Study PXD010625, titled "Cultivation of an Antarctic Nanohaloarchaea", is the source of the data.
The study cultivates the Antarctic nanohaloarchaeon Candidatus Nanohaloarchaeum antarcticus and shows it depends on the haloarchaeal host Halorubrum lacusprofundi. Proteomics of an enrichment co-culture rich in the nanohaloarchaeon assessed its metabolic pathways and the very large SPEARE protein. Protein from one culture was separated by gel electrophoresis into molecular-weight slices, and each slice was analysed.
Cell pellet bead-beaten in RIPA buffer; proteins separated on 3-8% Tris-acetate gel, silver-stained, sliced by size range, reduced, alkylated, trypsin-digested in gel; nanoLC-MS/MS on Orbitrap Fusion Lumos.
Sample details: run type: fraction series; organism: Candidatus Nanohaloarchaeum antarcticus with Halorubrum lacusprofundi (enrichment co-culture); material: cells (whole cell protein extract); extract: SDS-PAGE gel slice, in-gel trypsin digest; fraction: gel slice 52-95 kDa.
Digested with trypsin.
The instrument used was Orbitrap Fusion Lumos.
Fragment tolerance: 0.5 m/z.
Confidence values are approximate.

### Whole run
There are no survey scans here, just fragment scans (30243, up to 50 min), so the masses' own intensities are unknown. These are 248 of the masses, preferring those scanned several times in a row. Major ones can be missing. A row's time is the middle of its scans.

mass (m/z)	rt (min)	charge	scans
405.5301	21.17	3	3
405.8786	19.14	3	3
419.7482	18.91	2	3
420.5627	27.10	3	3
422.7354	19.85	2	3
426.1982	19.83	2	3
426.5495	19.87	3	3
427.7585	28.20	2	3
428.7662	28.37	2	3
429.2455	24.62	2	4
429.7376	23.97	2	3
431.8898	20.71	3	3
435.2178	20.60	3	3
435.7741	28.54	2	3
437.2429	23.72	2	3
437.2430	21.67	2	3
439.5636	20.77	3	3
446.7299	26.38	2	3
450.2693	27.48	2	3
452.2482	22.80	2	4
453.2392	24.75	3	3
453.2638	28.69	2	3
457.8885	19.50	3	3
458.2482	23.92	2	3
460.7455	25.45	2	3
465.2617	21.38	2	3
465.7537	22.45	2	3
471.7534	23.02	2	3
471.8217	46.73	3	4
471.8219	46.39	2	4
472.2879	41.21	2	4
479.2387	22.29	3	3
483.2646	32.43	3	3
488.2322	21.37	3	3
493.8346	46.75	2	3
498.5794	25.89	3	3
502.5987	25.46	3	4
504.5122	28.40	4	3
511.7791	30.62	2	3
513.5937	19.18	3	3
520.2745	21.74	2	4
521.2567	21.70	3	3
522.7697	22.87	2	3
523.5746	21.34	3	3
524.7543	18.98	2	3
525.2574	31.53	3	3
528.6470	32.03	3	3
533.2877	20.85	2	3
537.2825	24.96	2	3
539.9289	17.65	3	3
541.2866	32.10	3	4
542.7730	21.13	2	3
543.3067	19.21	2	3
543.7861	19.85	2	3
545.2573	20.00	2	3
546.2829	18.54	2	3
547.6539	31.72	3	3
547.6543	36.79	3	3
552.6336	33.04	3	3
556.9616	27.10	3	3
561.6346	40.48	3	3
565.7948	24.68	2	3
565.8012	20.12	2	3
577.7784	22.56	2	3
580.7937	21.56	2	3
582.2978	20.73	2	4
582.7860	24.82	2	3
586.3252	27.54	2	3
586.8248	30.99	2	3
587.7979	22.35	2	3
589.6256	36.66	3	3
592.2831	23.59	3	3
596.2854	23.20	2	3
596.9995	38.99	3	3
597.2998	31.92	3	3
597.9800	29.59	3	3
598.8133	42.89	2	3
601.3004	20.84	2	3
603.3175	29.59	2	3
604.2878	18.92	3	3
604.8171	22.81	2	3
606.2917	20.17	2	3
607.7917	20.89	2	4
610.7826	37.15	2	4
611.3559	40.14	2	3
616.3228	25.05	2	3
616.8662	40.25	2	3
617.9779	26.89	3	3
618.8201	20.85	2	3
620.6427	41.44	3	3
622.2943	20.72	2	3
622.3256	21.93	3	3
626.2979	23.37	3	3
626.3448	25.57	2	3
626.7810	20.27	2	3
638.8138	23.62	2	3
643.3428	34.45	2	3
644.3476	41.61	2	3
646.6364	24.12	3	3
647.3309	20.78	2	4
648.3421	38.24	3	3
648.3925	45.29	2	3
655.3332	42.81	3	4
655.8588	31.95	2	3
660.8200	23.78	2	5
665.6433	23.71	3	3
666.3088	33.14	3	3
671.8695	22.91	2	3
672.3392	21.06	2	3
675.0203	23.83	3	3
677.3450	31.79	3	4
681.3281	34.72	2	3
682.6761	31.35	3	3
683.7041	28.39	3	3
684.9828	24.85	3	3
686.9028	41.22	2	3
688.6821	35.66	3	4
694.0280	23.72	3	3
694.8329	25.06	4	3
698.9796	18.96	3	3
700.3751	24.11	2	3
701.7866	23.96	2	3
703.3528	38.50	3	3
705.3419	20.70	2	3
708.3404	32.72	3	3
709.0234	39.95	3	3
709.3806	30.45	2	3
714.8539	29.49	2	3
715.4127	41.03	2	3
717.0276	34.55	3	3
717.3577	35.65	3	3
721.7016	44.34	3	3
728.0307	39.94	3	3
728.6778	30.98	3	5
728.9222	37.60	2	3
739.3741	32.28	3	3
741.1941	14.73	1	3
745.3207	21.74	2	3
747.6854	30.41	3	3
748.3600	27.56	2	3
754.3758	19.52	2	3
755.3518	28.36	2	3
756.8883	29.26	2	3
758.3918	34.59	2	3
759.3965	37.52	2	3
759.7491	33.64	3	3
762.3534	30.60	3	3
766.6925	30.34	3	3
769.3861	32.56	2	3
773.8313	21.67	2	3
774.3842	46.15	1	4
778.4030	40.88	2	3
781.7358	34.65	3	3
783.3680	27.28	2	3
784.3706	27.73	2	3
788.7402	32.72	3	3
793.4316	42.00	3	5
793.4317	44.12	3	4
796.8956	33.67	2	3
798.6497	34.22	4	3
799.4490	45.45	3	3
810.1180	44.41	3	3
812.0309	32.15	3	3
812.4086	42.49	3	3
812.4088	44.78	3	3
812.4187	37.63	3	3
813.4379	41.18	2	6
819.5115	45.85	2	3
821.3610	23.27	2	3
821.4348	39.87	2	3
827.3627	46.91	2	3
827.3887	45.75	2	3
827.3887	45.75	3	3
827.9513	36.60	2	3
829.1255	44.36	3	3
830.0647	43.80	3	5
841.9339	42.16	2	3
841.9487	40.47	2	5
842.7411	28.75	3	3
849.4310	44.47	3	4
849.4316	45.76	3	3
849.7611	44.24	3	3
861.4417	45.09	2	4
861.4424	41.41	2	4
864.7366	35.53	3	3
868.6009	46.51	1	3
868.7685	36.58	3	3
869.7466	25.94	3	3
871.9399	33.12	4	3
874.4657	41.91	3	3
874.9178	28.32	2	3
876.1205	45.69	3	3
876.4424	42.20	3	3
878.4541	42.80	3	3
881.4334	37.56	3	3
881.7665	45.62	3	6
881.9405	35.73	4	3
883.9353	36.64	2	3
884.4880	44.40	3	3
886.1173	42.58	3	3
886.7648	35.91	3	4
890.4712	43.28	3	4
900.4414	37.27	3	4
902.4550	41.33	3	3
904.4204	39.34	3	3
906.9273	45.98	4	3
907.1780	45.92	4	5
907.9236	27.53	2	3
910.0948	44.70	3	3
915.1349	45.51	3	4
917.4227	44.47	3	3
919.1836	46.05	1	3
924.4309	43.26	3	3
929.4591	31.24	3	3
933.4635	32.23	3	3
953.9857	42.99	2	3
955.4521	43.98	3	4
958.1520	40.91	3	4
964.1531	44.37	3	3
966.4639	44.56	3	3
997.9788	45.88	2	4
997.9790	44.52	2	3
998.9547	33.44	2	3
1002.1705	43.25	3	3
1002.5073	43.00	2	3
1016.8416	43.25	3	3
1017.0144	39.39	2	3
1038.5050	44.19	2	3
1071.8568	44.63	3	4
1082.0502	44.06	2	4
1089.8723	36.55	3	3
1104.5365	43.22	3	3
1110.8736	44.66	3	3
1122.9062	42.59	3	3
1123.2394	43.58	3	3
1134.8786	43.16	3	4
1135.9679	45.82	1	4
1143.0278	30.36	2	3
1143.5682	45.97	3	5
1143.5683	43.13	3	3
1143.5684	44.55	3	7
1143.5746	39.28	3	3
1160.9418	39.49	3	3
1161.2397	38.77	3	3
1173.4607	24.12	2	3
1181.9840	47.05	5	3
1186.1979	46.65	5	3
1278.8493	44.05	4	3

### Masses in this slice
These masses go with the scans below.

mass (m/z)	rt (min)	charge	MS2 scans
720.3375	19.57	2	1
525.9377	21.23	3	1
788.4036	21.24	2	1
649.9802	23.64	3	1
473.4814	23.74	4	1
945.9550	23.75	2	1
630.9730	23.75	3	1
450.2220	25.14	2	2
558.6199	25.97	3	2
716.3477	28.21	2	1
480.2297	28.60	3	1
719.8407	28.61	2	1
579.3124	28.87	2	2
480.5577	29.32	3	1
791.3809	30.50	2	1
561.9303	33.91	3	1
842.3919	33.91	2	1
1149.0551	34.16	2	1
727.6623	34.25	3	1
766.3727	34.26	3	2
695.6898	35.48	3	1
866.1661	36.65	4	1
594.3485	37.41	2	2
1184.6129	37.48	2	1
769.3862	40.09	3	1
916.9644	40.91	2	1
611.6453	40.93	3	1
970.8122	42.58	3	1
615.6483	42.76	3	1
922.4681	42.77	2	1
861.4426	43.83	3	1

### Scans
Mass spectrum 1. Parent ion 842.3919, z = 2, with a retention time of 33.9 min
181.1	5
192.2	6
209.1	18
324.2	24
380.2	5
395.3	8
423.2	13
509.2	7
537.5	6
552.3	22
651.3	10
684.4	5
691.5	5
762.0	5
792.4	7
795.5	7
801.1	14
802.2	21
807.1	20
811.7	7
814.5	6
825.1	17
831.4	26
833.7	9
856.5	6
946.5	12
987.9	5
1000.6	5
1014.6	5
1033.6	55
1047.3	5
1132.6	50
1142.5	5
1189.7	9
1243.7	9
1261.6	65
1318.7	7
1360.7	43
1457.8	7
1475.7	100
Candidates:
* AHDVEVSDFFAAGYR (99%)
Ion assignments:
181.1	5	a2
192.2	6	b2-NH3
209.1	18	b2
324.2	24	b3
380.2	5	?
395.3	8	?
423.2	13	b4
509.2	7	?
537.5	6	y5
552.3	22	b5
651.3	10	b6
684.4	5	y6
691.5	5	?
762.0	5	?
792.4	7	?
795.5	7	?
801.1	14	?
802.2	21	?
807.1	20	y14^2
811.7	7	?
814.5	6	y7-NH3
825.1	17	?
831.4	26	y7
833.7	9	precursor-H2O^2
856.5	6	?
946.5	12	y8
987.9	5	?
1000.6	5	b9
1014.6	5	?
1033.6	55	y9
1047.3	5	?
1132.6	50	y10
1142.5	5	?
1189.7	9	?
1243.7	9	y11-H2O
1261.6	65	y11
1318.7	7	a13
1360.7	43	y12
1457.8	7	y13-H2O
1475.7	100	y13

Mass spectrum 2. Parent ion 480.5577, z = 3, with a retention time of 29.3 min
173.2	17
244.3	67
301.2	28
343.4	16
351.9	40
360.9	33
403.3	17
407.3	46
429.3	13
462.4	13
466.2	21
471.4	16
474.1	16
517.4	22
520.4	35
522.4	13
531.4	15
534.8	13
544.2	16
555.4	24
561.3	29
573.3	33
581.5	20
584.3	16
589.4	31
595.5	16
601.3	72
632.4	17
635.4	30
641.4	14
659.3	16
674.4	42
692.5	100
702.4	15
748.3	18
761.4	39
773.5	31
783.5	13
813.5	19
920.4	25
Candidates:
* YHQN[Deamidated]GFGDLYPK (95%)
Ion assignments:
173.2	17	?
244.3	67	y2
301.2	28	b2
343.4	16	?
351.9	40	?
360.9	33	?
403.3	17	b7^2
407.3	46	y3
429.3	13	b3
462.4	13	?
466.2	21	?
471.4	16	?
474.1	16	?
517.4	22	b9^2
520.4	35	y4
522.4	13	?
531.4	15	?
534.8	13	?
544.2	16	b4
555.4	24	?
561.3	29	y10-H2O^2
573.3	33	a5
581.5	20	?
584.3	16	b5-NH3
589.4	31	?
595.5	16	?
601.3	72	b5
632.4	17	?
635.4	30	y5
641.4	14	?
659.3	16	?
674.4	42	?
692.5	100	y6
702.4	15	?
748.3	18	b6
761.4	39	?
773.5	31	?
783.5	13	?
813.5	19	?
920.4	25	b8

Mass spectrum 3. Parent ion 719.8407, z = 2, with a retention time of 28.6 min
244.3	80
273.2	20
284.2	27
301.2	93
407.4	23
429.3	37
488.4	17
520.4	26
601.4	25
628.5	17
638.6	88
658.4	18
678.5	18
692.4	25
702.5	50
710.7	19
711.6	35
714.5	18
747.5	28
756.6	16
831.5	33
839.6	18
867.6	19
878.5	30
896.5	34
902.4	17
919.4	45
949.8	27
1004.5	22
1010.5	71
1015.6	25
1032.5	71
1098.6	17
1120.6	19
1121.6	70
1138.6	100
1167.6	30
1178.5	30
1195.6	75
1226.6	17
Compared with scan 2, the neutral mass is about 0.98 Da lighter. Shared peaks include that scan's b2, b3, y2, y3, y4 and y6.
Candidates:
* YHQNGFGDLYPK (99%)
Ion assignments:
244.3	80	y2
273.2	20	a2
284.2	27	?
301.2	93	b2
407.4	23	y3
429.3	37	b3
488.4	17	?
520.4	26	y4
601.4	25	?
628.5	17	?
638.6	88	y11^2
658.4	18	?
678.5	18	?
692.4	25	y6
702.5	50	?
710.7	19	precursor-H2O^2
711.6	35	?
714.5	18	?
747.5	28	b6
756.6	16	?
831.5	33	?
839.6	18	y7
867.6	19	?
878.5	30	?
896.5	34	y8
902.4	17	b8-NH3
919.4	45	b8
949.8	27	?
1004.5	22	a9
1010.5	71	y9
1015.6	25	b9-NH3
1032.5	71	b9
1098.6	17	?
1120.6	19	y10-H2O
1121.6	70	y10-NH3
1138.6	100	y10
1167.6	30	?
1178.5	30	b10-NH3
1195.6	75	b10
1226.6	17	?

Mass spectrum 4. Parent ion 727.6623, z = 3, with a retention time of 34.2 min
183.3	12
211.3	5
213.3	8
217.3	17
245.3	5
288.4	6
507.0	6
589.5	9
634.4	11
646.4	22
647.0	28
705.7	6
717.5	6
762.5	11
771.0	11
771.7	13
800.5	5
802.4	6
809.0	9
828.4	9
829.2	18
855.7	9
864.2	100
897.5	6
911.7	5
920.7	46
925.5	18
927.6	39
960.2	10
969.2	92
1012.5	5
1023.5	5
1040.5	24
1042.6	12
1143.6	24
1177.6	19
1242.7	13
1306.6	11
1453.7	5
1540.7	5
Candidates:
* MLPIADSFEHDYQGC[Carbamidomethyl]EIR (99%)
Ion assignments:
183.3	12	?
211.3	5	?
213.3	8	?
217.3	17	a2
245.3	5	b2
288.4	6	y2
507.0	6	?
589.5	9	y9^2
634.4	11	y5
646.4	22	y16^3
647.0	28	?
705.7	6	?
717.5	6	?
762.5	11	y6
771.0	11	y12^2
771.7	13	?
800.5	5	?
802.4	6	?
809.0	9	?
828.4	9	y13^2
829.2	18	?
855.7	9	?
864.2	100	y14^2
897.5	6	?
911.7	5	?
920.7	46	y15^2
925.5	18	y7
927.6	39	?
960.2	10	y16-H2O^2
969.2	92	y16^2
1012.5	5	?
1023.5	5	y8-NH3
1040.5	24	y8
1042.6	12	?
1143.6	24	?
1177.6	19	y9
1242.7	13	?
1306.6	11	y10
1453.7	5	y11
1540.7	5	y12

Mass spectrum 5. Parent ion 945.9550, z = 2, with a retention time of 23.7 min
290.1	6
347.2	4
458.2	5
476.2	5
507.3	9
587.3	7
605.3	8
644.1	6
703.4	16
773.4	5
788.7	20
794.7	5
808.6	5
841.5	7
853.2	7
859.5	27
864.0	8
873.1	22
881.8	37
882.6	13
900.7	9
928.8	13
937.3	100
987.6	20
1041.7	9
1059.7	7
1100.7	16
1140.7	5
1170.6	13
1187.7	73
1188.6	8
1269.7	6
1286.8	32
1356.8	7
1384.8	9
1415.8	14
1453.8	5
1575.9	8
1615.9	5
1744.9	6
Candidates:
* EGEC[Carbamidomethyl]EVSLKRPVC[Carbamidomethyl]AEK (99%)
Ion assignments:
290.1	6	?
347.2	4	y3
458.2	5	b4-H2O
476.2	5	b4
507.3	9	y4
587.3	7	b5-H2O
605.3	8	b5
644.1	6	y11^2
703.4	16	y6
773.4	5	b7-H2O
788.7	20	y13^2
794.7	5	?
808.6	5	b14^2
841.5	7	y7-H2O
853.2	7	y14^2
859.5	27	y7
864.0	8	?
873.1	22	?
881.8	37	y15^2
882.6	13	?
900.7	9	?
928.8	13	?
937.3	100	precursor-H2O^2
987.6	20	y8
1041.7	9	?
1059.7	7	?
1100.7	16	y9
1140.7	5	?
1170.6	13	b10-H2O
1187.7	73	y10
1188.6	8	b10
1269.7	6	y11-NH3
1286.8	32	y11
1356.8	7	a12
1384.8	9	b12
1415.8	14	y12
1453.8	5	?
1575.9	8	y13
1615.9	5	b14
1744.9	6	?

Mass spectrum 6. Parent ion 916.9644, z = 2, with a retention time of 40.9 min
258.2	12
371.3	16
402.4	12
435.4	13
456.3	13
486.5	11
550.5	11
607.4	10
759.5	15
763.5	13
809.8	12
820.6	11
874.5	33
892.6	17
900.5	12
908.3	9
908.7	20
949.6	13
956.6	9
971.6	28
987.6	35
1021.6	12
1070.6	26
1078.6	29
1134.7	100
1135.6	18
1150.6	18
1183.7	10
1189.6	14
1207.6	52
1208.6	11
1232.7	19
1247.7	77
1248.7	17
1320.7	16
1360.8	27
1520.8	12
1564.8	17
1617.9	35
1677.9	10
Candidates:
* QSPC[Carbamidomethyl]IIFIDEIDAVGR (99%)
Ion assignments:
258.2	12	?
371.3	16	?
402.4	12	y4
435.4	13	?
456.3	13	b4-NH3
486.5	11	?
550.5	11	?
607.4	10	?
759.5	15	y7
763.5	13	?
809.8	12	y14^2
820.6	11	?
874.5	33	y8
892.6	17	?
900.5	12	?
908.3	9	precursor-H2O^2
908.7	20	?
949.6	13	?
956.6	9	?
971.6	28	?
987.6	35	y9
1021.6	12	?
1070.6	26	?
1078.6	29	?
1134.7	100	y10
1135.6	18	y10 13C
1150.6	18	?
1183.7	10	?
1189.6	14	?
1207.6	52	?
1208.6	11	?
1232.7	19	?
1247.7	77	y11
1248.7	17	y11 13C
1320.7	16	?
1360.8	27	y12
1520.8	12	y13
1564.8	17	?
1617.9	35	y14
1677.9	10	?

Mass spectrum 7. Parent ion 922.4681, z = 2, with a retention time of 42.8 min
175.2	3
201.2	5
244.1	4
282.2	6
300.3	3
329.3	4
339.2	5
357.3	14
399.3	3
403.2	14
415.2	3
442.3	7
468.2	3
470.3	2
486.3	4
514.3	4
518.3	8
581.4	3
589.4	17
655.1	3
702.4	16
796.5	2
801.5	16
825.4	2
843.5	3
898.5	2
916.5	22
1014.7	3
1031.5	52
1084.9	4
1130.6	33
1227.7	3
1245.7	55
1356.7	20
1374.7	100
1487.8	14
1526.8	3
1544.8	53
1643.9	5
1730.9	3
Candidates:
* LSVGIEDVDDVIADLDR (99%)
Ion assignments:
175.2	3	y1
201.2	5	b2
244.1	4	?
282.2	6	b3-H2O
300.3	3	b3
329.3	4	a4
339.2	5	b4-H2O
357.3	14	b4
399.3	3	?
403.2	14	y3
415.2	3	?
442.3	7	a5
468.2	3	?
470.3	2	b5
486.3	4	?
514.3	4	?
518.3	8	y4
581.4	3	b6-H2O
589.4	17	y5
655.1	3	?
702.4	16	y6
796.5	2	b8-NH3
801.5	16	y7
825.4	2	?
843.5	3	?
898.5	2	y8-H2O
916.5	22	y8
1014.7	3	y9-NH3
1031.5	52	y9
1084.9	4	?
1130.6	33	y10
1227.7	3	?
1245.7	55	y11
1356.7	20	y12-H2O
1374.7	100	y12
1487.8	14	y13
1526.8	3	?
1544.8	53	y14
1643.9	5	y15
1730.9	3	y16

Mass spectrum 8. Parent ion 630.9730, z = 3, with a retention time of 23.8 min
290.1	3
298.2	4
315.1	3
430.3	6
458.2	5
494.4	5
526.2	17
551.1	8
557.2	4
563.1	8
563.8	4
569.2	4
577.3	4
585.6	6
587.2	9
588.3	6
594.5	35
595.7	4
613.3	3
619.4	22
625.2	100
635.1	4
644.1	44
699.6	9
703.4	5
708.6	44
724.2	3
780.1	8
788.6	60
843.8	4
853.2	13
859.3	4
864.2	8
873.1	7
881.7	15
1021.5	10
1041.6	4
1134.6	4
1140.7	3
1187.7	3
Same neutral mass as scan 5, at another charge and at about the same time. Recurring here: scan 5's y6, y7, y10, y11^2, y13^2, y14^2 and y15^2.
Candidates:
* EGEC[Carbamidomethyl]EVSLKRPVC[Carbamidomethyl]AEK (99%)
Ion assignments:
290.1	3	?
298.2	4	b3-H2O
315.1	3	?
430.3	6	y7^2
458.2	5	b4-H2O
494.4	5	y8^2
526.2	17	y13^3
551.1	8	y9^2
557.2	4	?
563.1	8	y14-H2O^3
563.8	4	?
569.2	4	y14^3
577.3	4	?
585.6	6	?
587.2	9	b5-H2O
588.3	6	?
594.5	35	y10^2
595.7	4	?
613.3	3	?
619.4	22	?
625.2	100	precursor-H2O^3
635.1	4	?
644.1	44	y11^2
699.6	9	y12-H2O^2
703.4	5	y6
708.6	44	y12^2
724.2	3	?
780.1	8	?
788.6	60	y13^2
843.8	4	?
853.2	13	y14^2
859.3	4	y7
864.2	8	b15-H2O^2
873.1	7	?
881.7	15	y15^2
1021.5	10	?
1041.6	4	?
1134.6	4	?
1140.7	3	?
1187.7	3	y10

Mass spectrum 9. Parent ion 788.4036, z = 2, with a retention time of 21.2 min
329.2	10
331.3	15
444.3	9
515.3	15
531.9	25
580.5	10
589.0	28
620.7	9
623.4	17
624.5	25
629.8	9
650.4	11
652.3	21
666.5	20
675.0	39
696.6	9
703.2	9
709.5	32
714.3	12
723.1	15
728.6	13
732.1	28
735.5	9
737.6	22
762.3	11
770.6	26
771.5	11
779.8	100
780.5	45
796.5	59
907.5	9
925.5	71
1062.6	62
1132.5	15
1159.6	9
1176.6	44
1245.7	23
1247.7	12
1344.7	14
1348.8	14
Candidates:
* LNTANHESGHAIVGR (99%)
Ion assignments:
329.2	10	b3
331.3	15	y3
444.3	9	y4
515.3	15	y5
531.9	25	y10^2
580.5	10	?
589.0	28	y11^2
620.7	9	?
623.4	17	a6
624.5	25	y12^2
629.8	9	?
650.4	11	?
652.3	21	y6
666.5	20	?
675.0	39	y13^2
696.6	9	?
703.2	9	?
709.5	32	y7
714.3	12	?
723.1	15	y14-H2O^2
728.6	13	?
732.1	28	y14^2
735.5	9	?
737.6	22	?
762.3	11	b7-H2O
770.6	26	?
771.5	11	?
779.8	100	precursor-H2O^2
780.5	45	b7
796.5	59	y8
907.5	9	y9-H2O or b9-NH3
925.5	71	y9
1062.6	62	y10
1132.5	15	b11
1159.6	9	y11-NH3
1176.6	44	y11
1245.7	23	b12
1247.7	12	y12
1344.7	14	b13
1348.8	14	y13

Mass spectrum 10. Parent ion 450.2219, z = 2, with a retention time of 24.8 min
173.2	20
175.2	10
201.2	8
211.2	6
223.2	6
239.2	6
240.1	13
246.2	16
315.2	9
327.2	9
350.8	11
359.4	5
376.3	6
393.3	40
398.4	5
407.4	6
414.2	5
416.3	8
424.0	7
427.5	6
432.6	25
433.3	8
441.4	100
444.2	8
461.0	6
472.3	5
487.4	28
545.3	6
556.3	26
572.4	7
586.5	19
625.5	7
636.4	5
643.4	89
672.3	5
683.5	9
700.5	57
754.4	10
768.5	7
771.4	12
Candidates:
* QQSYFAR (99%)
Ion assignments:
173.2	20	?
175.2	10	y1
201.2	8	?
211.2	6	?
223.2	6	?
239.2	6	b2-H2O
240.1	13	b2-NH3
246.2	16	y2
315.2	9	?
327.2	9	b3-NH3
350.8	11	?
359.4	5	?
376.3	6	y3-NH3
393.3	40	y3
398.4	5	?
407.4	6	?
414.2	5	?
416.3	8	?
424.0	7	?
427.5	6	?
432.6	25	?
433.3	8	?
441.4	100	precursor-H2O^2
444.2	8	?
461.0	6	?
472.3	5	?
487.4	28	?
545.3	6	?
556.3	26	y4
572.4	7	?
586.5	19	?
625.5	7	y5-H2O
636.4	5	b5-H2O
643.4	89	y5
672.3	5	?
683.5	9	?
700.5	57	?
754.4	10	y6-NH3
768.5	7	?
771.4	12	y6

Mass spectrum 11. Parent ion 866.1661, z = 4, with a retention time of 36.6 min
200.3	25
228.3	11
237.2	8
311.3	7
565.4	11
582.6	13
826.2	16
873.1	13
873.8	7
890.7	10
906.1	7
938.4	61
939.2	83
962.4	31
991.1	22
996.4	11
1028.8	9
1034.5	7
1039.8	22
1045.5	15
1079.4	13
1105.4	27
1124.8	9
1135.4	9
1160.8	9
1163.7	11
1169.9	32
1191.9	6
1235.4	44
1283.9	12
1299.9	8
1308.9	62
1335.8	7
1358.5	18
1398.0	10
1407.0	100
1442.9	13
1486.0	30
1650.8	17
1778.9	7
Candidates:
* NITYSAPVFMEMSIVKGEEGDQ[Deamidated]RVVDSTETK (95%)
Ion assignments:
200.3	25	a2
228.3	11	b2
237.2	8	?
311.3	7	b3-H2O
565.4	11	y5
582.6	13	y10^2
826.2	16	y15^2
873.1	13	y23^3
873.8	7	?
890.7	10	?
906.1	7	y24^3
938.4	61	y25^3
939.2	83	y17^2
962.4	31	?
991.1	22	?
996.4	11	y18^2
1028.8	9	?
1034.5	7	y9
1039.8	22	y19^2
1045.5	15	y28^3
1079.4	13	?
1105.4	27	y20^2
1124.8	9	b10
1135.4	9	?
1160.8	9	y21-H2O^2
1163.7	11	y10
1169.9	32	y21^2
1191.9	6	?
1235.4	44	y22^2
1283.9	12	b23-H2O^2
1299.9	8	y23-H2O^2
1308.9	62	y23^2
1335.8	7	y12
1358.5	18	y24^2
1398.0	10	y25-H2O^2
1407.0	100	y25^2
1442.9	13	?
1486.0	30	y27^2
1650.8	17	y15
1778.9	7	y16

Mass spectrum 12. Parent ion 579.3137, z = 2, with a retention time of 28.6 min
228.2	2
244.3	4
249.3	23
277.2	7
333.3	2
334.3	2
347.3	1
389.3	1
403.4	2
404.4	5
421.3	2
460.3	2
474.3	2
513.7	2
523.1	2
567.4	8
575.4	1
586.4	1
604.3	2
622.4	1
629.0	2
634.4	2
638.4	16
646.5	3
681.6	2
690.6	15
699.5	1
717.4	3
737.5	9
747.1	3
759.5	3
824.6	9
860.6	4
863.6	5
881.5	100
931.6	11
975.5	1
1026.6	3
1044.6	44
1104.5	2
Candidates:
* IYGSVAYGSIK (99%)
Ion assignments:
228.2	2	?
244.3	4	?
249.3	23	a2
277.2	7	b2
333.3	2	?
334.3	2	?
347.3	1	y3
389.3	1	?
403.4	2	b4-H2O
404.4	5	y4
421.3	2	b4
460.3	2	?
474.3	2	?
513.7	2	?
523.1	2	?
567.4	8	y5
575.4	1	?
586.4	1	?
604.3	2	?
622.4	1	?
629.0	2	?
634.4	2	?
638.4	16	y6
646.5	3	?
681.6	2	?
690.6	15	?
699.5	1	?
717.4	3	?
737.5	9	y7
747.1	3	?
759.5	3	?
824.6	9	y8
860.6	4	?
863.6	5	y9-H2O
881.5	100	y9
931.6	11	?
975.5	1	?
1026.6	3	y10-H2O
1044.6	44	y10
1104.5	2	?

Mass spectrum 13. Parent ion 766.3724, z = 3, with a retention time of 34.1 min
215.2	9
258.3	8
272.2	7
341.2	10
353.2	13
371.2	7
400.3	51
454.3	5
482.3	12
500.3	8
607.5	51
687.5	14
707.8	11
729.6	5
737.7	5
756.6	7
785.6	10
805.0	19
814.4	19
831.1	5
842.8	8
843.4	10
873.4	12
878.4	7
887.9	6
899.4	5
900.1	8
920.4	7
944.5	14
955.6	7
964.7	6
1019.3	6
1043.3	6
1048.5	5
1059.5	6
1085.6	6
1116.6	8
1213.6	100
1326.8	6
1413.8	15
Candidates:
* EIQELDGVSIPGDAWGDDPRK (98%)
Ion assignments:
215.2	9	a2
258.3	8	y4^2
272.2	7	?
341.2	10	?
353.2	13	b3-H2O
371.2	7	b3
400.3	51	y3
454.3	5	?
482.3	12	b4-H2O
500.3	8	b4
607.5	51	y11^2
687.5	14	y6
707.8	11	y13^2
729.6	5	?
737.7	5	?
756.6	7	?
785.6	10	y15^2
805.0	19	?
814.4	19	?
831.1	5	?
842.8	8	y16^2
843.4	10	?
873.4	12	y7
878.4	7	?
887.9	6	?
899.4	5	y17^2
900.1	8	?
920.4	7	?
944.5	14	y8
955.6	7	?
964.7	6	?
1019.3	6	y19-H2O^2
1043.3	6	?
1048.5	5	?
1059.5	6	y9
1085.6	6	?
1116.6	8	y10
1213.6	100	y11
1326.8	6	y12
1413.8	15	y13

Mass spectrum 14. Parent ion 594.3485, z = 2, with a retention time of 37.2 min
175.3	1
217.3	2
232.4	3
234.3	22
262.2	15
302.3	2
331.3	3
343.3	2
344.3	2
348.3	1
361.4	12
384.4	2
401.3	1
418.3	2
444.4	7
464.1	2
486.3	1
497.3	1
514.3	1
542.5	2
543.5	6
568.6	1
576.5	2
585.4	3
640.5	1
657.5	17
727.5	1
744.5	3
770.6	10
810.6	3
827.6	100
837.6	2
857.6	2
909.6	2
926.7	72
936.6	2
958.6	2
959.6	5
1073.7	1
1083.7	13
Candidates:
* NFVGLNVLVGR (99%)
Ion assignments:
175.3	1	?
217.3	2	?
232.4	3	y2
234.3	22	a2
262.2	15	b2
302.3	2	?
331.3	3	y3
343.3	2	b3-H2O
344.3	2	?
348.3	1	?
361.4	12	b3
384.4	2	?
401.3	1	b4-NH3
418.3	2	b4
444.4	7	y4
464.1	2	?
486.3	1	?
497.3	1	?
514.3	1	?
542.5	2	?
543.5	6	y5
568.6	1	?
576.5	2	?
585.4	3	precursor-H2O^2
640.5	1	?
657.5	17	y6
727.5	1	?
744.5	3	b7
770.6	10	y7
810.6	3	y8-NH3
827.6	100	y8
837.6	2	?
857.6	2	b8
909.6	2	?
926.7	72	y9
936.6	2	?
958.6	2	?
959.6	5	?
1073.7	1	?
1083.7	13	?

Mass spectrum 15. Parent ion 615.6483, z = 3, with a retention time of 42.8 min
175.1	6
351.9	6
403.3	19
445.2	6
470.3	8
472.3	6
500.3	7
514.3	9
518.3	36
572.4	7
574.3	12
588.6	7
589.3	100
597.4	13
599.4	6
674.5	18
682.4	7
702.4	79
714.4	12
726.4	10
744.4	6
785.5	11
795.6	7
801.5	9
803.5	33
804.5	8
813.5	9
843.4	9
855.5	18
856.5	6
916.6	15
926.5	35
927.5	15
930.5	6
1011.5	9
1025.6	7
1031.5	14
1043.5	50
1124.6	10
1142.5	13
Candidates:
* LSVGIEDVDDVIADLDR as its M+1 isotope (99%)
Ion assignments:
175.1	6	y1
351.9	6	y6^2
403.3	19	y3
445.2	6	?
470.3	8	b5
472.3	6	?
500.3	7	y4-H2O
514.3	9	?
518.3	36	y4
572.4	7	?
574.3	12	?
588.6	7	?
589.3	100	y5
597.4	13	?
599.4	6	b6
674.5	18	?
682.4	7	?
702.4	79	y6
714.4	12	b7
726.4	10	?
744.4	6	y13^2
785.5	11	a8
795.6	7	?
801.5	9	y7
803.5	33	?
804.5	8	?
813.5	9	b8
843.4	9	?
855.5	18	?
856.5	6	?
916.6	15	y8
926.5	35	?
927.5	15	?
930.5	6	?
1011.5	9	?
1025.6	7	b10-H2O
1031.5	14	y9
1043.5	50	b10
1124.6	10	b11-H2O
1142.5	13	b11

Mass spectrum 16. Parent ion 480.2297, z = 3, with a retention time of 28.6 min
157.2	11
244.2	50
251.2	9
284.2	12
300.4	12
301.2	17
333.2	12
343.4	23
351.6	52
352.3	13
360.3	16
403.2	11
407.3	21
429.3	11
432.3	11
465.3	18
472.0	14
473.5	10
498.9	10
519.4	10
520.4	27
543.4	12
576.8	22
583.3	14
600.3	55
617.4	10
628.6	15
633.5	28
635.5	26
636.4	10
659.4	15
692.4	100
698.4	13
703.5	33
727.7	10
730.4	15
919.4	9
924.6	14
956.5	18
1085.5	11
Same neutral mass as scan 3, at another charge and at about the same time. Recurring here: scan 3's b2, b3, b8, y2, y3, y4 and y6.
Candidates:
* YHQNGFGDLYPK (99%)
Ion assignments:
157.2	11	?
244.2	50	y2
251.2	9	?
284.2	12	?
300.4	12	?
301.2	17	b2
333.2	12	?
343.4	23	?
351.6	52	?
352.3	13	?
360.3	16	?
403.2	11	?
407.3	21	y3
429.3	11	b3
432.3	11	?
465.3	18	?
472.0	14	?
473.5	10	?
498.9	10	?
519.4	10	?
520.4	27	y4
543.4	12	b4
576.8	22	?
583.3	14	b5-NH3
600.3	55	b5
617.4	10	y5-H2O
628.6	15	?
633.5	28	?
635.5	26	y5
636.4	10	y5 13C
659.4	15	?
692.4	100	y6
698.4	13	?
703.5	33	?
727.7	10	?
730.4	15	b6-NH3
919.4	9	b8
924.6	14	?
956.5	18	?
1085.5	11	?

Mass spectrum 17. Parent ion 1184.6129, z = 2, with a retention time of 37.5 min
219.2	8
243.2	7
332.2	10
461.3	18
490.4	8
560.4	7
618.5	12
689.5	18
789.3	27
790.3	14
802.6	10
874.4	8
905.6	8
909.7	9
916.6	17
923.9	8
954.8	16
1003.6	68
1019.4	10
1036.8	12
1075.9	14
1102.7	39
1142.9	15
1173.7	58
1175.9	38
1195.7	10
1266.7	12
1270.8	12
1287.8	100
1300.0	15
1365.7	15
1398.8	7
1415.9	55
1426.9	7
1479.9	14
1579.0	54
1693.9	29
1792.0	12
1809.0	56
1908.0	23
Candidates:
* AFLEVDDYKNAVSNLAQTTLR (99%)
Ion assignments:
219.2	8	b2
243.2	7	?
332.2	10	b3
461.3	18	b4
490.4	8	y4
560.4	7	b5
618.5	12	y5
689.5	18	y6
789.3	27	?
790.3	14	?
802.6	10	y7
874.4	8	?
905.6	8	?
909.7	9	?
916.6	17	y8
923.9	8	?
954.8	16	y17^2
1003.6	68	y9
1019.4	10	y18^2
1036.8	12	?
1075.9	14	y19^2
1102.7	39	y10
1142.9	15	?
1173.7	58	y11
1175.9	38	precursor-H2O^2
1195.7	10	b10
1266.7	12	b11
1270.8	12	y12-NH3
1287.8	100	y12
1300.0	15	?
1365.7	15	b12
1398.8	7	y13-NH3
1415.9	55	y13
1426.9	7	?
1479.9	14	?
1579.0	54	y14
1693.9	29	y15
1792.0	12	y16-NH3
1809.0	56	y16
1908.0	23	y17

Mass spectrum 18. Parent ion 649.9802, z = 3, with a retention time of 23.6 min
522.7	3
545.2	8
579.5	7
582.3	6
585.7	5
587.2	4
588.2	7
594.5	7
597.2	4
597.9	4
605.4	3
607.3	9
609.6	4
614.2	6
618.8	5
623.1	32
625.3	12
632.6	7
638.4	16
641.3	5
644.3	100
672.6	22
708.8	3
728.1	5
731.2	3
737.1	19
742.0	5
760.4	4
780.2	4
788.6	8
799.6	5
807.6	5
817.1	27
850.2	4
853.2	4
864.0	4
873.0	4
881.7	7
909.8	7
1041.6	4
Against scan 8, this peptide measures about 57.02 Da heavier. Moved by the same mass, divided by the ion's charge: that scan's y6 to 760.4, y9^2 to 579.5, y10^2 to 623.1, y11^2 to 672.6, y12^2 to 737.1.
Candidates:
* EGEC[Carbamidomethyl]EVSLKRPVC[Carbamidomethyl]AE[Carbamidomethyl]K (60%)
* EGEC[Carbamidomethyl]EVSLKRPVC[Carbamidomethyl]AEK[Carbamidomethyl] (10%)
Localization is not certain.
Ion assignments for the leading candidate:
522.7	3	?
545.2	8	y13^3
579.5	7	y9^2
582.3	6	?
585.7	5	?
587.2	4	?
588.2	7	?
594.5	7	?
597.2	4	?
597.9	4	?
605.4	3	?
607.3	9	y15^3
609.6	4	?
614.2	6	?
618.8	5	?
623.1	32	y10^2
625.3	12	?
632.6	7	?
638.4	16	?
641.3	5	?
644.3	100	precursor-H2O^3
672.6	22	y11^2
708.8	3	?
728.1	5	?
731.2	3	?
737.1	19	y12^2
742.0	5	?
760.4	4	y6
780.2	4	?
788.6	8	?
799.6	5	?
807.6	5	?
817.1	27	y13^2
850.2	4	?
853.2	4	?
864.0	4	?
873.0	4	?
881.7	7	y14^2
909.8	7	?
1041.6	4	?

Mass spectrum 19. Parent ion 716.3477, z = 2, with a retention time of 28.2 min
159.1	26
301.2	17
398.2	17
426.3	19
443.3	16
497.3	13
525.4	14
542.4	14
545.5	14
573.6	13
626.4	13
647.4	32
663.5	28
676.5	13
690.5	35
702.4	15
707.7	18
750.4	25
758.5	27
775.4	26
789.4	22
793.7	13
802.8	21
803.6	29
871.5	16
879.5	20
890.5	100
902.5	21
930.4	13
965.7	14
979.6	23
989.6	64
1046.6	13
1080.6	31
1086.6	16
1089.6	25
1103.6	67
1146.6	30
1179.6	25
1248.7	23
Candidates:
* AAWNVDQGNDITK (90%)
Ion assignments:
159.1	26	W immonium
301.2	17	a3
398.2	17	?
426.3	19	b4-NH3
443.3	16	b4
497.3	13	?
525.4	14	b5-NH3
542.4	14	b5
545.5	14	?
573.6	13	?
626.4	13	?
647.4	32	y6
663.5	28	?
676.5	13	?
690.5	35	?
702.4	15	?
707.7	18	precursor-H2O^2
750.4	25	?
758.5	27	y7-NH3
775.4	26	y7
789.4	22	?
793.7	13	?
802.8	21	?
803.6	29	?
871.5	16	?
879.5	20	?
890.5	100	y8
902.5	21	?
930.4	13	?
965.7	14	?
979.6	23	?
989.6	64	y9
1046.6	13	?
1080.6	31	?
1086.6	16	y10-NH3
1089.6	25	?
1103.6	67	y10
1146.6	30	?
1179.6	25	?
1248.7	23	?

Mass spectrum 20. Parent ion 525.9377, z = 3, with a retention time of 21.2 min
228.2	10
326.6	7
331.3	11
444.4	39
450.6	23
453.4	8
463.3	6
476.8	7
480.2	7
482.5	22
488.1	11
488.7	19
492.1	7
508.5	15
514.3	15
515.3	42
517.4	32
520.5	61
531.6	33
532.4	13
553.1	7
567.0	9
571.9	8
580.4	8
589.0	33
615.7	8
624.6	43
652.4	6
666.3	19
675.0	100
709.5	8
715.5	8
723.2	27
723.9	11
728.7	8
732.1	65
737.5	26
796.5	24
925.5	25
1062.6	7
Same neutral mass as scan 9, in a different charge state and at about the same time. The peaks in common include that scan's y7, y8, y9, y10, y11^2, y12^2, y13^2 and y14^2.
Candidates:
* LNTANHESGHAIVGR (99%)
Ion assignments:
228.2	10	b2
326.6	7	?
331.3	11	y3
444.4	39	y4
450.6	23	y13^3
453.4	8	?
463.3	6	y9^2
476.8	7	?
480.2	7	?
482.5	22	?
488.1	11	?
488.7	19	?
492.1	7	?
508.5	15	?
514.3	15	b5
515.3	42	y5
517.4	32	?
520.5	61	?
531.6	33	b10^2 or y10^2
532.4	13	?
553.1	7	?
567.0	9	b11^2
571.9	8	?
580.4	8	?
589.0	33	y11^2
615.7	8	?
624.6	43	y12^2
652.4	6	y6
666.3	19	?
675.0	100	y13^2
709.5	8	y7
715.5	8	?
723.2	27	?
723.9	11	?
728.7	8	?
732.1	65	y14^2
737.5	26	?
796.5	24	y8
925.5	25	y9
1062.6	7	y10

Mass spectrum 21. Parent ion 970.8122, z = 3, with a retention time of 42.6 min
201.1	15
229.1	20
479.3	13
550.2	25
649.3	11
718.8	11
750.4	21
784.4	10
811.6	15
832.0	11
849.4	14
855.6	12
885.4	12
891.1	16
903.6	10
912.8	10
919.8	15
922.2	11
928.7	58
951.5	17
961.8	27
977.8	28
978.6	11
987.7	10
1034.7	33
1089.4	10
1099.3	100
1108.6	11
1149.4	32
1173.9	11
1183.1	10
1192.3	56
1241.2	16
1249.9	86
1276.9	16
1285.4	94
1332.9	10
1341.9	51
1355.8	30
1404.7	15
Candidates:
* EVIADSVELVSFGERMDALVTVAGC[Carbamidomethyl]DK (98%)
Ion assignments:
201.1	15	a2
229.1	20	b2
479.3	13	y4
550.2	25	y5
649.3	11	y6
718.8	11	y13^2
750.4	21	y7
784.4	10	?
811.6	15	y15^2
832.0	11	?
849.4	14	y8
855.6	12	?
885.4	12	y16^2
891.1	16	?
903.6	10	?
912.8	10	?
919.8	15	?
922.2	11	?
928.7	58	y17^2
951.5	17	?
961.8	27	?
977.8	28	?
978.6	11	?
987.7	10	?
1034.7	33	y19^2
1089.4	10	?
1099.3	100	y20^2
1108.6	11	?
1149.4	32	?
1173.9	11	?
1183.1	10	y22-H2O^2
1192.3	56	y22^2
1241.2	16	?
1249.9	86	y23^2
1276.9	16	?
1285.4	94	y24^2
1332.9	10	y25-H2O^2
1341.9	51	y25^2
1355.8	30	?
1404.7	15	?

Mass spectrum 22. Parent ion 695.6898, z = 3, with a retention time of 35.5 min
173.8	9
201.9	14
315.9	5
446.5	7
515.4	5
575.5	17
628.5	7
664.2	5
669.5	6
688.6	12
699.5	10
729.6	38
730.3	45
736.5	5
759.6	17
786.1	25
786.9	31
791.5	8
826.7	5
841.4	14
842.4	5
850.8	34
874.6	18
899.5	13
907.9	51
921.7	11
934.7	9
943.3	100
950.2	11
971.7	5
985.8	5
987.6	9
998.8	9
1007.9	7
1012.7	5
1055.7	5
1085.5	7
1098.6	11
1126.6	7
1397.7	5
Candidates:
* AEADQIAGRADIDALESLAR (99%)
Ion assignments:
173.8	9	?
201.9	14	?
315.9	5	?
446.5	7	y4
515.4	5	b5
575.5	17	y5
628.5	7	b6
664.2	5	b13^2
669.5	6	?
688.6	12	y6
699.5	10	b7 or b14^2
729.6	38	y14^2
730.3	45	?
736.5	5	?
759.6	17	y7
786.1	25	y15^2
786.9	31	?
791.5	8	?
826.7	5	?
841.4	14	y16-H2O^2 or y16-NH3^2
842.4	5	?
850.8	34	?
874.6	18	y8
899.5	13	?
907.9	51	y17^2
921.7	11	?
934.7	9	?
943.3	100	y18^2
950.2	11	?
971.7	5	?
985.8	5	?
987.6	9	y9
998.8	9	y19-H2O^2
1007.9	7	y19^2
1012.7	5	?
1055.7	5	?
1085.5	7	?
1098.6	11	b11
1126.6	7	?
1397.7	5	b14

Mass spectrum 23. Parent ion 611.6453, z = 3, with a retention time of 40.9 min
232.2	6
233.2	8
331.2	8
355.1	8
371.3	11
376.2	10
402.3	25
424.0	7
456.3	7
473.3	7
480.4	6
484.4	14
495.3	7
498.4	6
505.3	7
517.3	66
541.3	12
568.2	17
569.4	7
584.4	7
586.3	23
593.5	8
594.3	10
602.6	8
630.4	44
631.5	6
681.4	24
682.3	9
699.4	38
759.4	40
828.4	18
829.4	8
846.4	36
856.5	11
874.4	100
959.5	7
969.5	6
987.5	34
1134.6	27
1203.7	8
The same neutral mass as scan 6, at another charge and at about the same time. Recurring here: that scan's y4, y7, y8, y9 and y10.
Candidates:
* QSPC[Carbamidomethyl]IIFIDEIDAVGR (99%)
Ion assignments:
232.2	6	y2
233.2	8	?
331.2	8	y3
355.1	8	?
371.3	11	?
376.2	10	?
402.3	25	y4
424.0	7	?
456.3	7	?
473.3	7	b4
480.4	6	b8^2
484.4	14	?
495.3	7	?
498.4	6	?
505.3	7	?
517.3	66	y5
541.3	12	?
568.2	17	b5-H2O or y10^2
569.4	7	?
584.4	7	?
586.3	23	b5
593.5	8	b10-H2O^2
594.3	10	?
602.6	8	b10^2
630.4	44	y6
631.5	6	y6 13C
681.4	24	b6-H2O or y12^2
682.3	9	?
699.4	38	b6
759.4	40	y7
828.4	18	b7-H2O
829.4	8	?
846.4	36	b7
856.5	11	y8-H2O
874.4	100	y8
959.5	7	b8
969.5	6	y9-H2O
987.5	34	y9
1134.6	27	y10
1203.7	8	b10

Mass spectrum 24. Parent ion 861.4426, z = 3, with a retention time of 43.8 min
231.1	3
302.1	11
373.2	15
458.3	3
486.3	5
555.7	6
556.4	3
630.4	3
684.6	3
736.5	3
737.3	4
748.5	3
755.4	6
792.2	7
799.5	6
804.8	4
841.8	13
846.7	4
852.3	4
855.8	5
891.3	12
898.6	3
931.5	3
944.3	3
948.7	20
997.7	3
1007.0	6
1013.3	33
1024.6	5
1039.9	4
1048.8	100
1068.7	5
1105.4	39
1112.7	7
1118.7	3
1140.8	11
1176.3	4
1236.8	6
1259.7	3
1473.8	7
Candidates:
* DDAAIAEDVVSEVAAVRDSLPVPSR as its M+1 isotope (99%)
Ion assignments:
231.1	3	b2
302.1	11	b3
373.2	15	b4
458.3	3	y4
486.3	5	b5
555.7	6	?
556.4	3	?
630.4	3	?
684.6	3	?
736.5	3	?
737.3	4	?
748.5	3	y14^2
755.4	6	y7
792.2	7	y15^2
799.5	6	?
804.8	4	?
841.8	13	y16^2
846.7	4	?
852.3	4	?
855.8	5	?
891.3	12	y17^2
898.6	3	?
931.5	3	?
944.3	3	?
948.7	20	y18^2 or b19-H2O^2
997.7	3	?
1007.0	6	?
1013.3	33	y19^2
1024.6	5	?
1039.9	4	?
1048.8	100	y20^2
1068.7	5	?
1105.4	39	y21^2
1112.7	7	?
1118.7	3	?
1140.8	11	y22^2
1176.3	4	y23^2
1236.8	6	?
1259.7	3	?
1473.8	7	?

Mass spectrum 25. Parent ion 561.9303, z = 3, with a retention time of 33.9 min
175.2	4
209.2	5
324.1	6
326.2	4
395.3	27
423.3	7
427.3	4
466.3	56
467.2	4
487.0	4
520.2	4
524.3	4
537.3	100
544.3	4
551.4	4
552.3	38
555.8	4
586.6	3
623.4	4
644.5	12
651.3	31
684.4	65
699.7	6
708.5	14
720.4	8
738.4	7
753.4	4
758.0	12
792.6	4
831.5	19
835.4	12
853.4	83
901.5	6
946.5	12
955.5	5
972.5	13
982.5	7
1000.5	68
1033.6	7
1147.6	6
The same neutral mass as scan 1, at another charge and at about the same time. The peaks in common include that scan's b5, b6, b9, y5, y6, y7, y8 and y9.
Candidates:
* AHDVEVSDFFAAGYR (99%)
Ion assignments:
175.2	4	y1
209.2	5	b2
324.1	6	b3
326.2	4	b6^2
395.3	27	y3
423.3	7	b4
427.3	4	b8^2
466.3	56	y4
467.2	4	y4 13C
487.0	4	?
520.2	4	?
524.3	4	a5
537.3	100	y5
544.3	4	?
551.4	4	?
552.3	38	b5
555.8	4	?
586.6	3	?
623.4	4	a6
644.5	12	?
651.3	31	b6
684.4	65	y6
699.7	6	?
708.5	14	?
720.4	8	b7-H2O
738.4	7	?
753.4	4	?
758.0	12	?
792.6	4	?
831.5	19	y7
835.4	12	b8-H2O
853.4	83	b8
901.5	6	?
946.5	12	y8
955.5	5	?
972.5	13	a9
982.5	7	b9-H2O
1000.5	68	b9
1033.6	7	y9
1147.6	6	b10

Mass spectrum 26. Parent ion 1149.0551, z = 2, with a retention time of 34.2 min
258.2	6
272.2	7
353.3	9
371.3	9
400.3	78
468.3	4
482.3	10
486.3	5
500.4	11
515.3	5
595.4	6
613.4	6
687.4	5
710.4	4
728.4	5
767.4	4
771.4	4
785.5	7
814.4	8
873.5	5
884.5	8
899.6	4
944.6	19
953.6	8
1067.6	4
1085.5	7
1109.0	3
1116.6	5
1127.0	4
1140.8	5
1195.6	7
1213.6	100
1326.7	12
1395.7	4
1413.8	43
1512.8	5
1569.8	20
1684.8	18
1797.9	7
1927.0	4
The same neutral mass as scan 13, at another charge and at about the same time. The peaks in common include that scan's y6, y7, y8, y10, y11, y12, y13 and y17^2.
Candidates:
* EIQELDGVSIPGDAWGDDPRK (99%)
Ion assignments:
258.2	6	?
272.2	7	?
353.3	9	b3-H2O
371.3	9	b3
400.3	78	y3
468.3	4	?
482.3	10	b4-H2O
486.3	5	?
500.4	11	b4
515.3	5	y4
595.4	6	b5-H2O
613.4	6	?
687.4	5	y6
710.4	4	b6-H2O
728.4	5	b6
767.4	4	b7-H2O
771.4	4	?
785.5	7	b7
814.4	8	?
873.5	5	y7
884.5	8	b8
899.6	4	y17^2
944.6	19	y8
953.6	8	b9-H2O
1067.6	4	b10-NH3
1085.5	7	?
1109.0	3	?
1116.6	5	y10
1127.0	4	?
1140.8	5	?
1195.6	7	y11-H2O
1213.6	100	y11
1326.7	12	y12
1395.7	4	y13-H2O
1413.8	43	y13
1512.8	5	y14
1569.8	20	y15
1684.8	18	y16
1797.9	7	y17
1927.0	4	y18

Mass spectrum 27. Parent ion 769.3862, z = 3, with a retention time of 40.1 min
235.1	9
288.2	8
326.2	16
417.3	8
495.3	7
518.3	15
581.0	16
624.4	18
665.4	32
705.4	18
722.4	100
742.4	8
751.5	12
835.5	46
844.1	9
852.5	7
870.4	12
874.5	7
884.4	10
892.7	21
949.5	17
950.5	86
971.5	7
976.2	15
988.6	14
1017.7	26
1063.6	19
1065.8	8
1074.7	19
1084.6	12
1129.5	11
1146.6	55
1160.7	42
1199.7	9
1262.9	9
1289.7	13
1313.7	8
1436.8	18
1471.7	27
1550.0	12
Candidates:
* SANSYPHLFQ[Deamidated]PLDLGFTELR (98%)
Ion assignments:
235.1	9	?
288.2	8	y2
326.2	16	?
417.3	8	y3
495.3	7	a5
518.3	15	y4
581.0	16	y10^2
624.4	18	?
665.4	32	y5
705.4	18	y6-NH3
722.4	100	y6
742.4	8	?
751.5	12	?
835.5	46	y7
844.1	9	y14^2
852.5	7	b8-H2O
870.4	12	b8
874.5	7	?
884.4	10	?
892.7	21	y15^2
949.5	17	?
950.5	86	y8
971.5	7	?
976.2	15	?
988.6	14	?
1017.7	26	y17^2 or b9
1063.6	19	y9
1065.8	8	y18-H2O^2
1074.7	19	y18^2
1084.6	12	?
1129.5	11	b10-NH3
1146.6	55	b10
1160.7	42	y10
1199.7	9	?
1262.9	9	?
1289.7	13	y11
1313.7	8	?
1436.8	18	y12
1471.7	27	b13
1550.0	12	y13

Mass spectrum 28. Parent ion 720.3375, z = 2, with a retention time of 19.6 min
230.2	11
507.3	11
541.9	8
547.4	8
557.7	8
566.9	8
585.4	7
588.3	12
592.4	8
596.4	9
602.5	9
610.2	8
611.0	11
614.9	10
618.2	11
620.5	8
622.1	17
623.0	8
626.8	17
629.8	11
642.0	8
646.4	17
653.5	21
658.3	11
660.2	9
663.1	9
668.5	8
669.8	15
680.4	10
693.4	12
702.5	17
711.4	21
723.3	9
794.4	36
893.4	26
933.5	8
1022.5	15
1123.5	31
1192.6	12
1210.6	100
Candidates:
* TKSTEVATDC[Carbamidomethyl]AEK (99%)
Ion assignments:
230.2	11	b2
507.3	11	y4
541.9	8	?
547.4	8	b5
557.7	8	?
566.9	8	?
585.4	7	?
588.3	12	?
592.4	8	?
596.4	9	?
602.5	9	?
610.2	8	?
611.0	11	?
614.9	10	?
618.2	11	?
620.5	8	?
622.1	17	?
623.0	8	?
626.8	17	?
629.8	11	?
642.0	8	?
646.4	17	b6
653.5	21	?
658.3	11	?
660.2	9	?
663.1	9	?
668.5	8	?
669.8	15	y12^2
680.4	10	?
693.4	12	?
702.5	17	?
711.4	21	precursor-H2O^2
723.3	9	y6
794.4	36	y7
893.4	26	y8
933.5	8	b9
1022.5	15	y9
1123.5	31	y10
1192.6	12	y11-H2O
1210.6	100	y11

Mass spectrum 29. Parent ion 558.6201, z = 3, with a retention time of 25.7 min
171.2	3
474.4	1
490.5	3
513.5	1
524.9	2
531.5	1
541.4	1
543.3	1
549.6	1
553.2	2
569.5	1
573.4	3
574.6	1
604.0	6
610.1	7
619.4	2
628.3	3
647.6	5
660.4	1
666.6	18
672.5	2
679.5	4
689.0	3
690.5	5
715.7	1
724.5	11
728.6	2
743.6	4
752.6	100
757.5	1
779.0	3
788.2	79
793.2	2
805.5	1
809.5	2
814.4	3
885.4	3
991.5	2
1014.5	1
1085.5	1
Candidates:
* VAGDIARGEDAELTTR (99%)
Ion assignments:
171.2	3	b2
474.4	1	?
490.5	3	y4
513.5	1	?
524.9	2	?
531.5	1	?
541.4	1	?
543.3	1	?
549.6	1	?
553.2	2	?
569.5	1	?
573.4	3	?
574.6	1	?
604.0	6	?
610.1	7	y11^2
619.4	2	y5
628.3	3	?
647.6	5	?
660.4	1	?
666.6	18	y12^2
672.5	2	y6-H2O
679.5	4	?
689.0	3	?
690.5	5	y6
715.7	1	?
724.5	11	?
728.6	2	?
743.6	4	y14-H2O^2
752.6	100	y14^2
757.5	1	?
779.0	3	y15-H2O^2
788.2	79	y15^2
793.2	2	?
805.5	1	y7
809.5	2	?
814.4	3	?
885.4	3	?
991.5	2	y9
1014.5	1	?
1085.5	1	?

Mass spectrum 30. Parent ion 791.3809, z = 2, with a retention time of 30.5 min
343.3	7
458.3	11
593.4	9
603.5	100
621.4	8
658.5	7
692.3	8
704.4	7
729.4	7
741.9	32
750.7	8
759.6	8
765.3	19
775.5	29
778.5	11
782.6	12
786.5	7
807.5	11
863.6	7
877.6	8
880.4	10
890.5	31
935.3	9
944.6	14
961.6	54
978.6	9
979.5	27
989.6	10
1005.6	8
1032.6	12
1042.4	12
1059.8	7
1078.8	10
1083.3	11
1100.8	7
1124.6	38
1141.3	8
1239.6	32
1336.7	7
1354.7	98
Candidates:
* VKDDYADGDPLAFR (99%)
Ion assignments:
343.3	7	b3
458.3	11	b4
593.4	9	a5
603.5	100	y5
621.4	8	b5
658.5	7	?
692.3	8	b6
704.4	7	b13^2
729.4	7	?
741.9	32	y13^2
750.7	8	?
759.6	8	?
765.3	19	?
775.5	29	y7
778.5	11	?
782.6	12	precursor-H2O^2
786.5	7	?
807.5	11	b7
863.6	7	?
877.6	8	?
880.4	10	?
890.5	31	y8
935.3	9	?
944.6	14	y9-NH3
961.6	54	y9
978.6	9	?
979.5	27	b9
989.6	10	?
1005.6	8	?
1032.6	12	?
1042.4	12	?
1059.8	7	?
1078.8	10	?
1083.3	11	?
1100.8	7	?
1124.6	38	y10
1141.3	8	?
1239.6	32	y11
1336.7	7	y12-H2O
1354.7	98	y12

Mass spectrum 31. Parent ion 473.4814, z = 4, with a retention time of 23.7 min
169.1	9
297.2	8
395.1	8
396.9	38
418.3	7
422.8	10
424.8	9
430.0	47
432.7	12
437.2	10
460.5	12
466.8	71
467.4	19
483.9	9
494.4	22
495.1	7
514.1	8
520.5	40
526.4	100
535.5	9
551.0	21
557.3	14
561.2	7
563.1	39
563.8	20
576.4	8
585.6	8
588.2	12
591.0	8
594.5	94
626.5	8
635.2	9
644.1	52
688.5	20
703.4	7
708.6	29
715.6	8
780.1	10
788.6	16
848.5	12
Same neutral mass as scan 8, in a different charge state and at about the same time. The peaks in common include scan 8's y6, y8^2, y9^2, y10^2, y11^2, y12^2, y13^2 and y13^3.
Candidates:
* EGEC[Carbamidomethyl]EVSLKRPVC[Carbamidomethyl]AEK (99%)
Ion assignments:
169.1	9	b2-H2O
297.2	8	?
395.1	8	?
396.9	38	y10^3 or b10^3
418.3	7	?
422.8	10	?
424.8	9	?
430.0	47	y11^3 or y7^2
432.7	12	?
437.2	10	?
460.5	12	?
466.8	71	?
467.4	19	?
483.9	9	?
494.4	22	y8^2
495.1	7	?
514.1	8	?
520.5	40	?
526.4	100	y13^3
535.5	9	?
551.0	21	y9^2
557.3	14	?
561.2	7	?
563.1	39	?
563.8	20	?
576.4	8	?
585.6	8	?
588.2	12	?
591.0	8	?
594.5	94	y10^2
626.5	8	?
635.2	9	?
644.1	52	y11^2
688.5	20	?
703.4	7	y6
708.6	29	y12^2
715.6	8	?
780.1	10	?
788.6	16	y13^2
848.5	12	?

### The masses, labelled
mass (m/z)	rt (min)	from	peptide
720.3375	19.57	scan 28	TKSTEVATDC[Carbamidomethyl]AEK
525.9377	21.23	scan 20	LNTANHESGHAIVGR
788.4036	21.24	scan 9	LNTANHESGHAIVGR
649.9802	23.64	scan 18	EGEC[Carbamidomethyl]EVSLKRPVC[Carbamidomethyl]AE[Carbamidomethyl]K (uncertain)
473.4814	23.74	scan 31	EGEC[Carbamidomethyl]EVSLKRPVC[Carbamidomethyl]AEK
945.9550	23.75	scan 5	EGEC[Carbamidomethyl]EVSLKRPVC[Carbamidomethyl]AEK
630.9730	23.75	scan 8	EGEC[Carbamidomethyl]EVSLKRPVC[Carbamidomethyl]AEK
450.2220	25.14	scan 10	QQSYFAR
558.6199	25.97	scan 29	VAGDIARGEDAELTTR
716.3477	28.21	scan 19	AAWNVDQGNDITK
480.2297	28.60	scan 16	YHQNGFGDLYPK
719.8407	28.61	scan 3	YHQNGFGDLYPK
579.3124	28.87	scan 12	IYGSVAYGSIK
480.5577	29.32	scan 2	YHQN[Deamidated]GFGDLYPK
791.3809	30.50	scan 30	VKDDYADGDPLAFR
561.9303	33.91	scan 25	AHDVEVSDFFAAGYR
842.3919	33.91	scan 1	AHDVEVSDFFAAGYR
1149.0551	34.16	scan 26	EIQELDGVSIPGDAWGDDPRK
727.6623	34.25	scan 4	MLPIADSFEHDYQGC[Carbamidomethyl]EIR
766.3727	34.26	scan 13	EIQELDGVSIPGDAWGDDPRK
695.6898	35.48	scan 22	AEADQIAGRADIDALESLAR
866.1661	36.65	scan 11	NITYSAPVFMEMSIVKGEEGDQ[Deamidated]RVVDSTETK
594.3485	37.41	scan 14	NFVGLNVLVGR
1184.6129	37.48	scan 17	AFLEVDDYKNAVSNLAQTTLR
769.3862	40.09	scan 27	SANSYPHLFQ[Deamidated]PLDLGFTELR
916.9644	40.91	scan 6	QSPC[Carbamidomethyl]IIFIDEIDAVGR
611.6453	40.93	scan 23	QSPC[Carbamidomethyl]IIFIDEIDAVGR
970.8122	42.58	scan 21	EVIADSVELVSFGERMDALVTVAGC[Carbamidomethyl]DK
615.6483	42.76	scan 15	LSVGIEDVDDVIADLDR as its M+1 isotope
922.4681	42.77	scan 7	LSVGIEDVDDVIADLDR
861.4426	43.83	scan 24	DDAAIAEDVVSEVAAVRDSLPVPSR as its M+1 isotope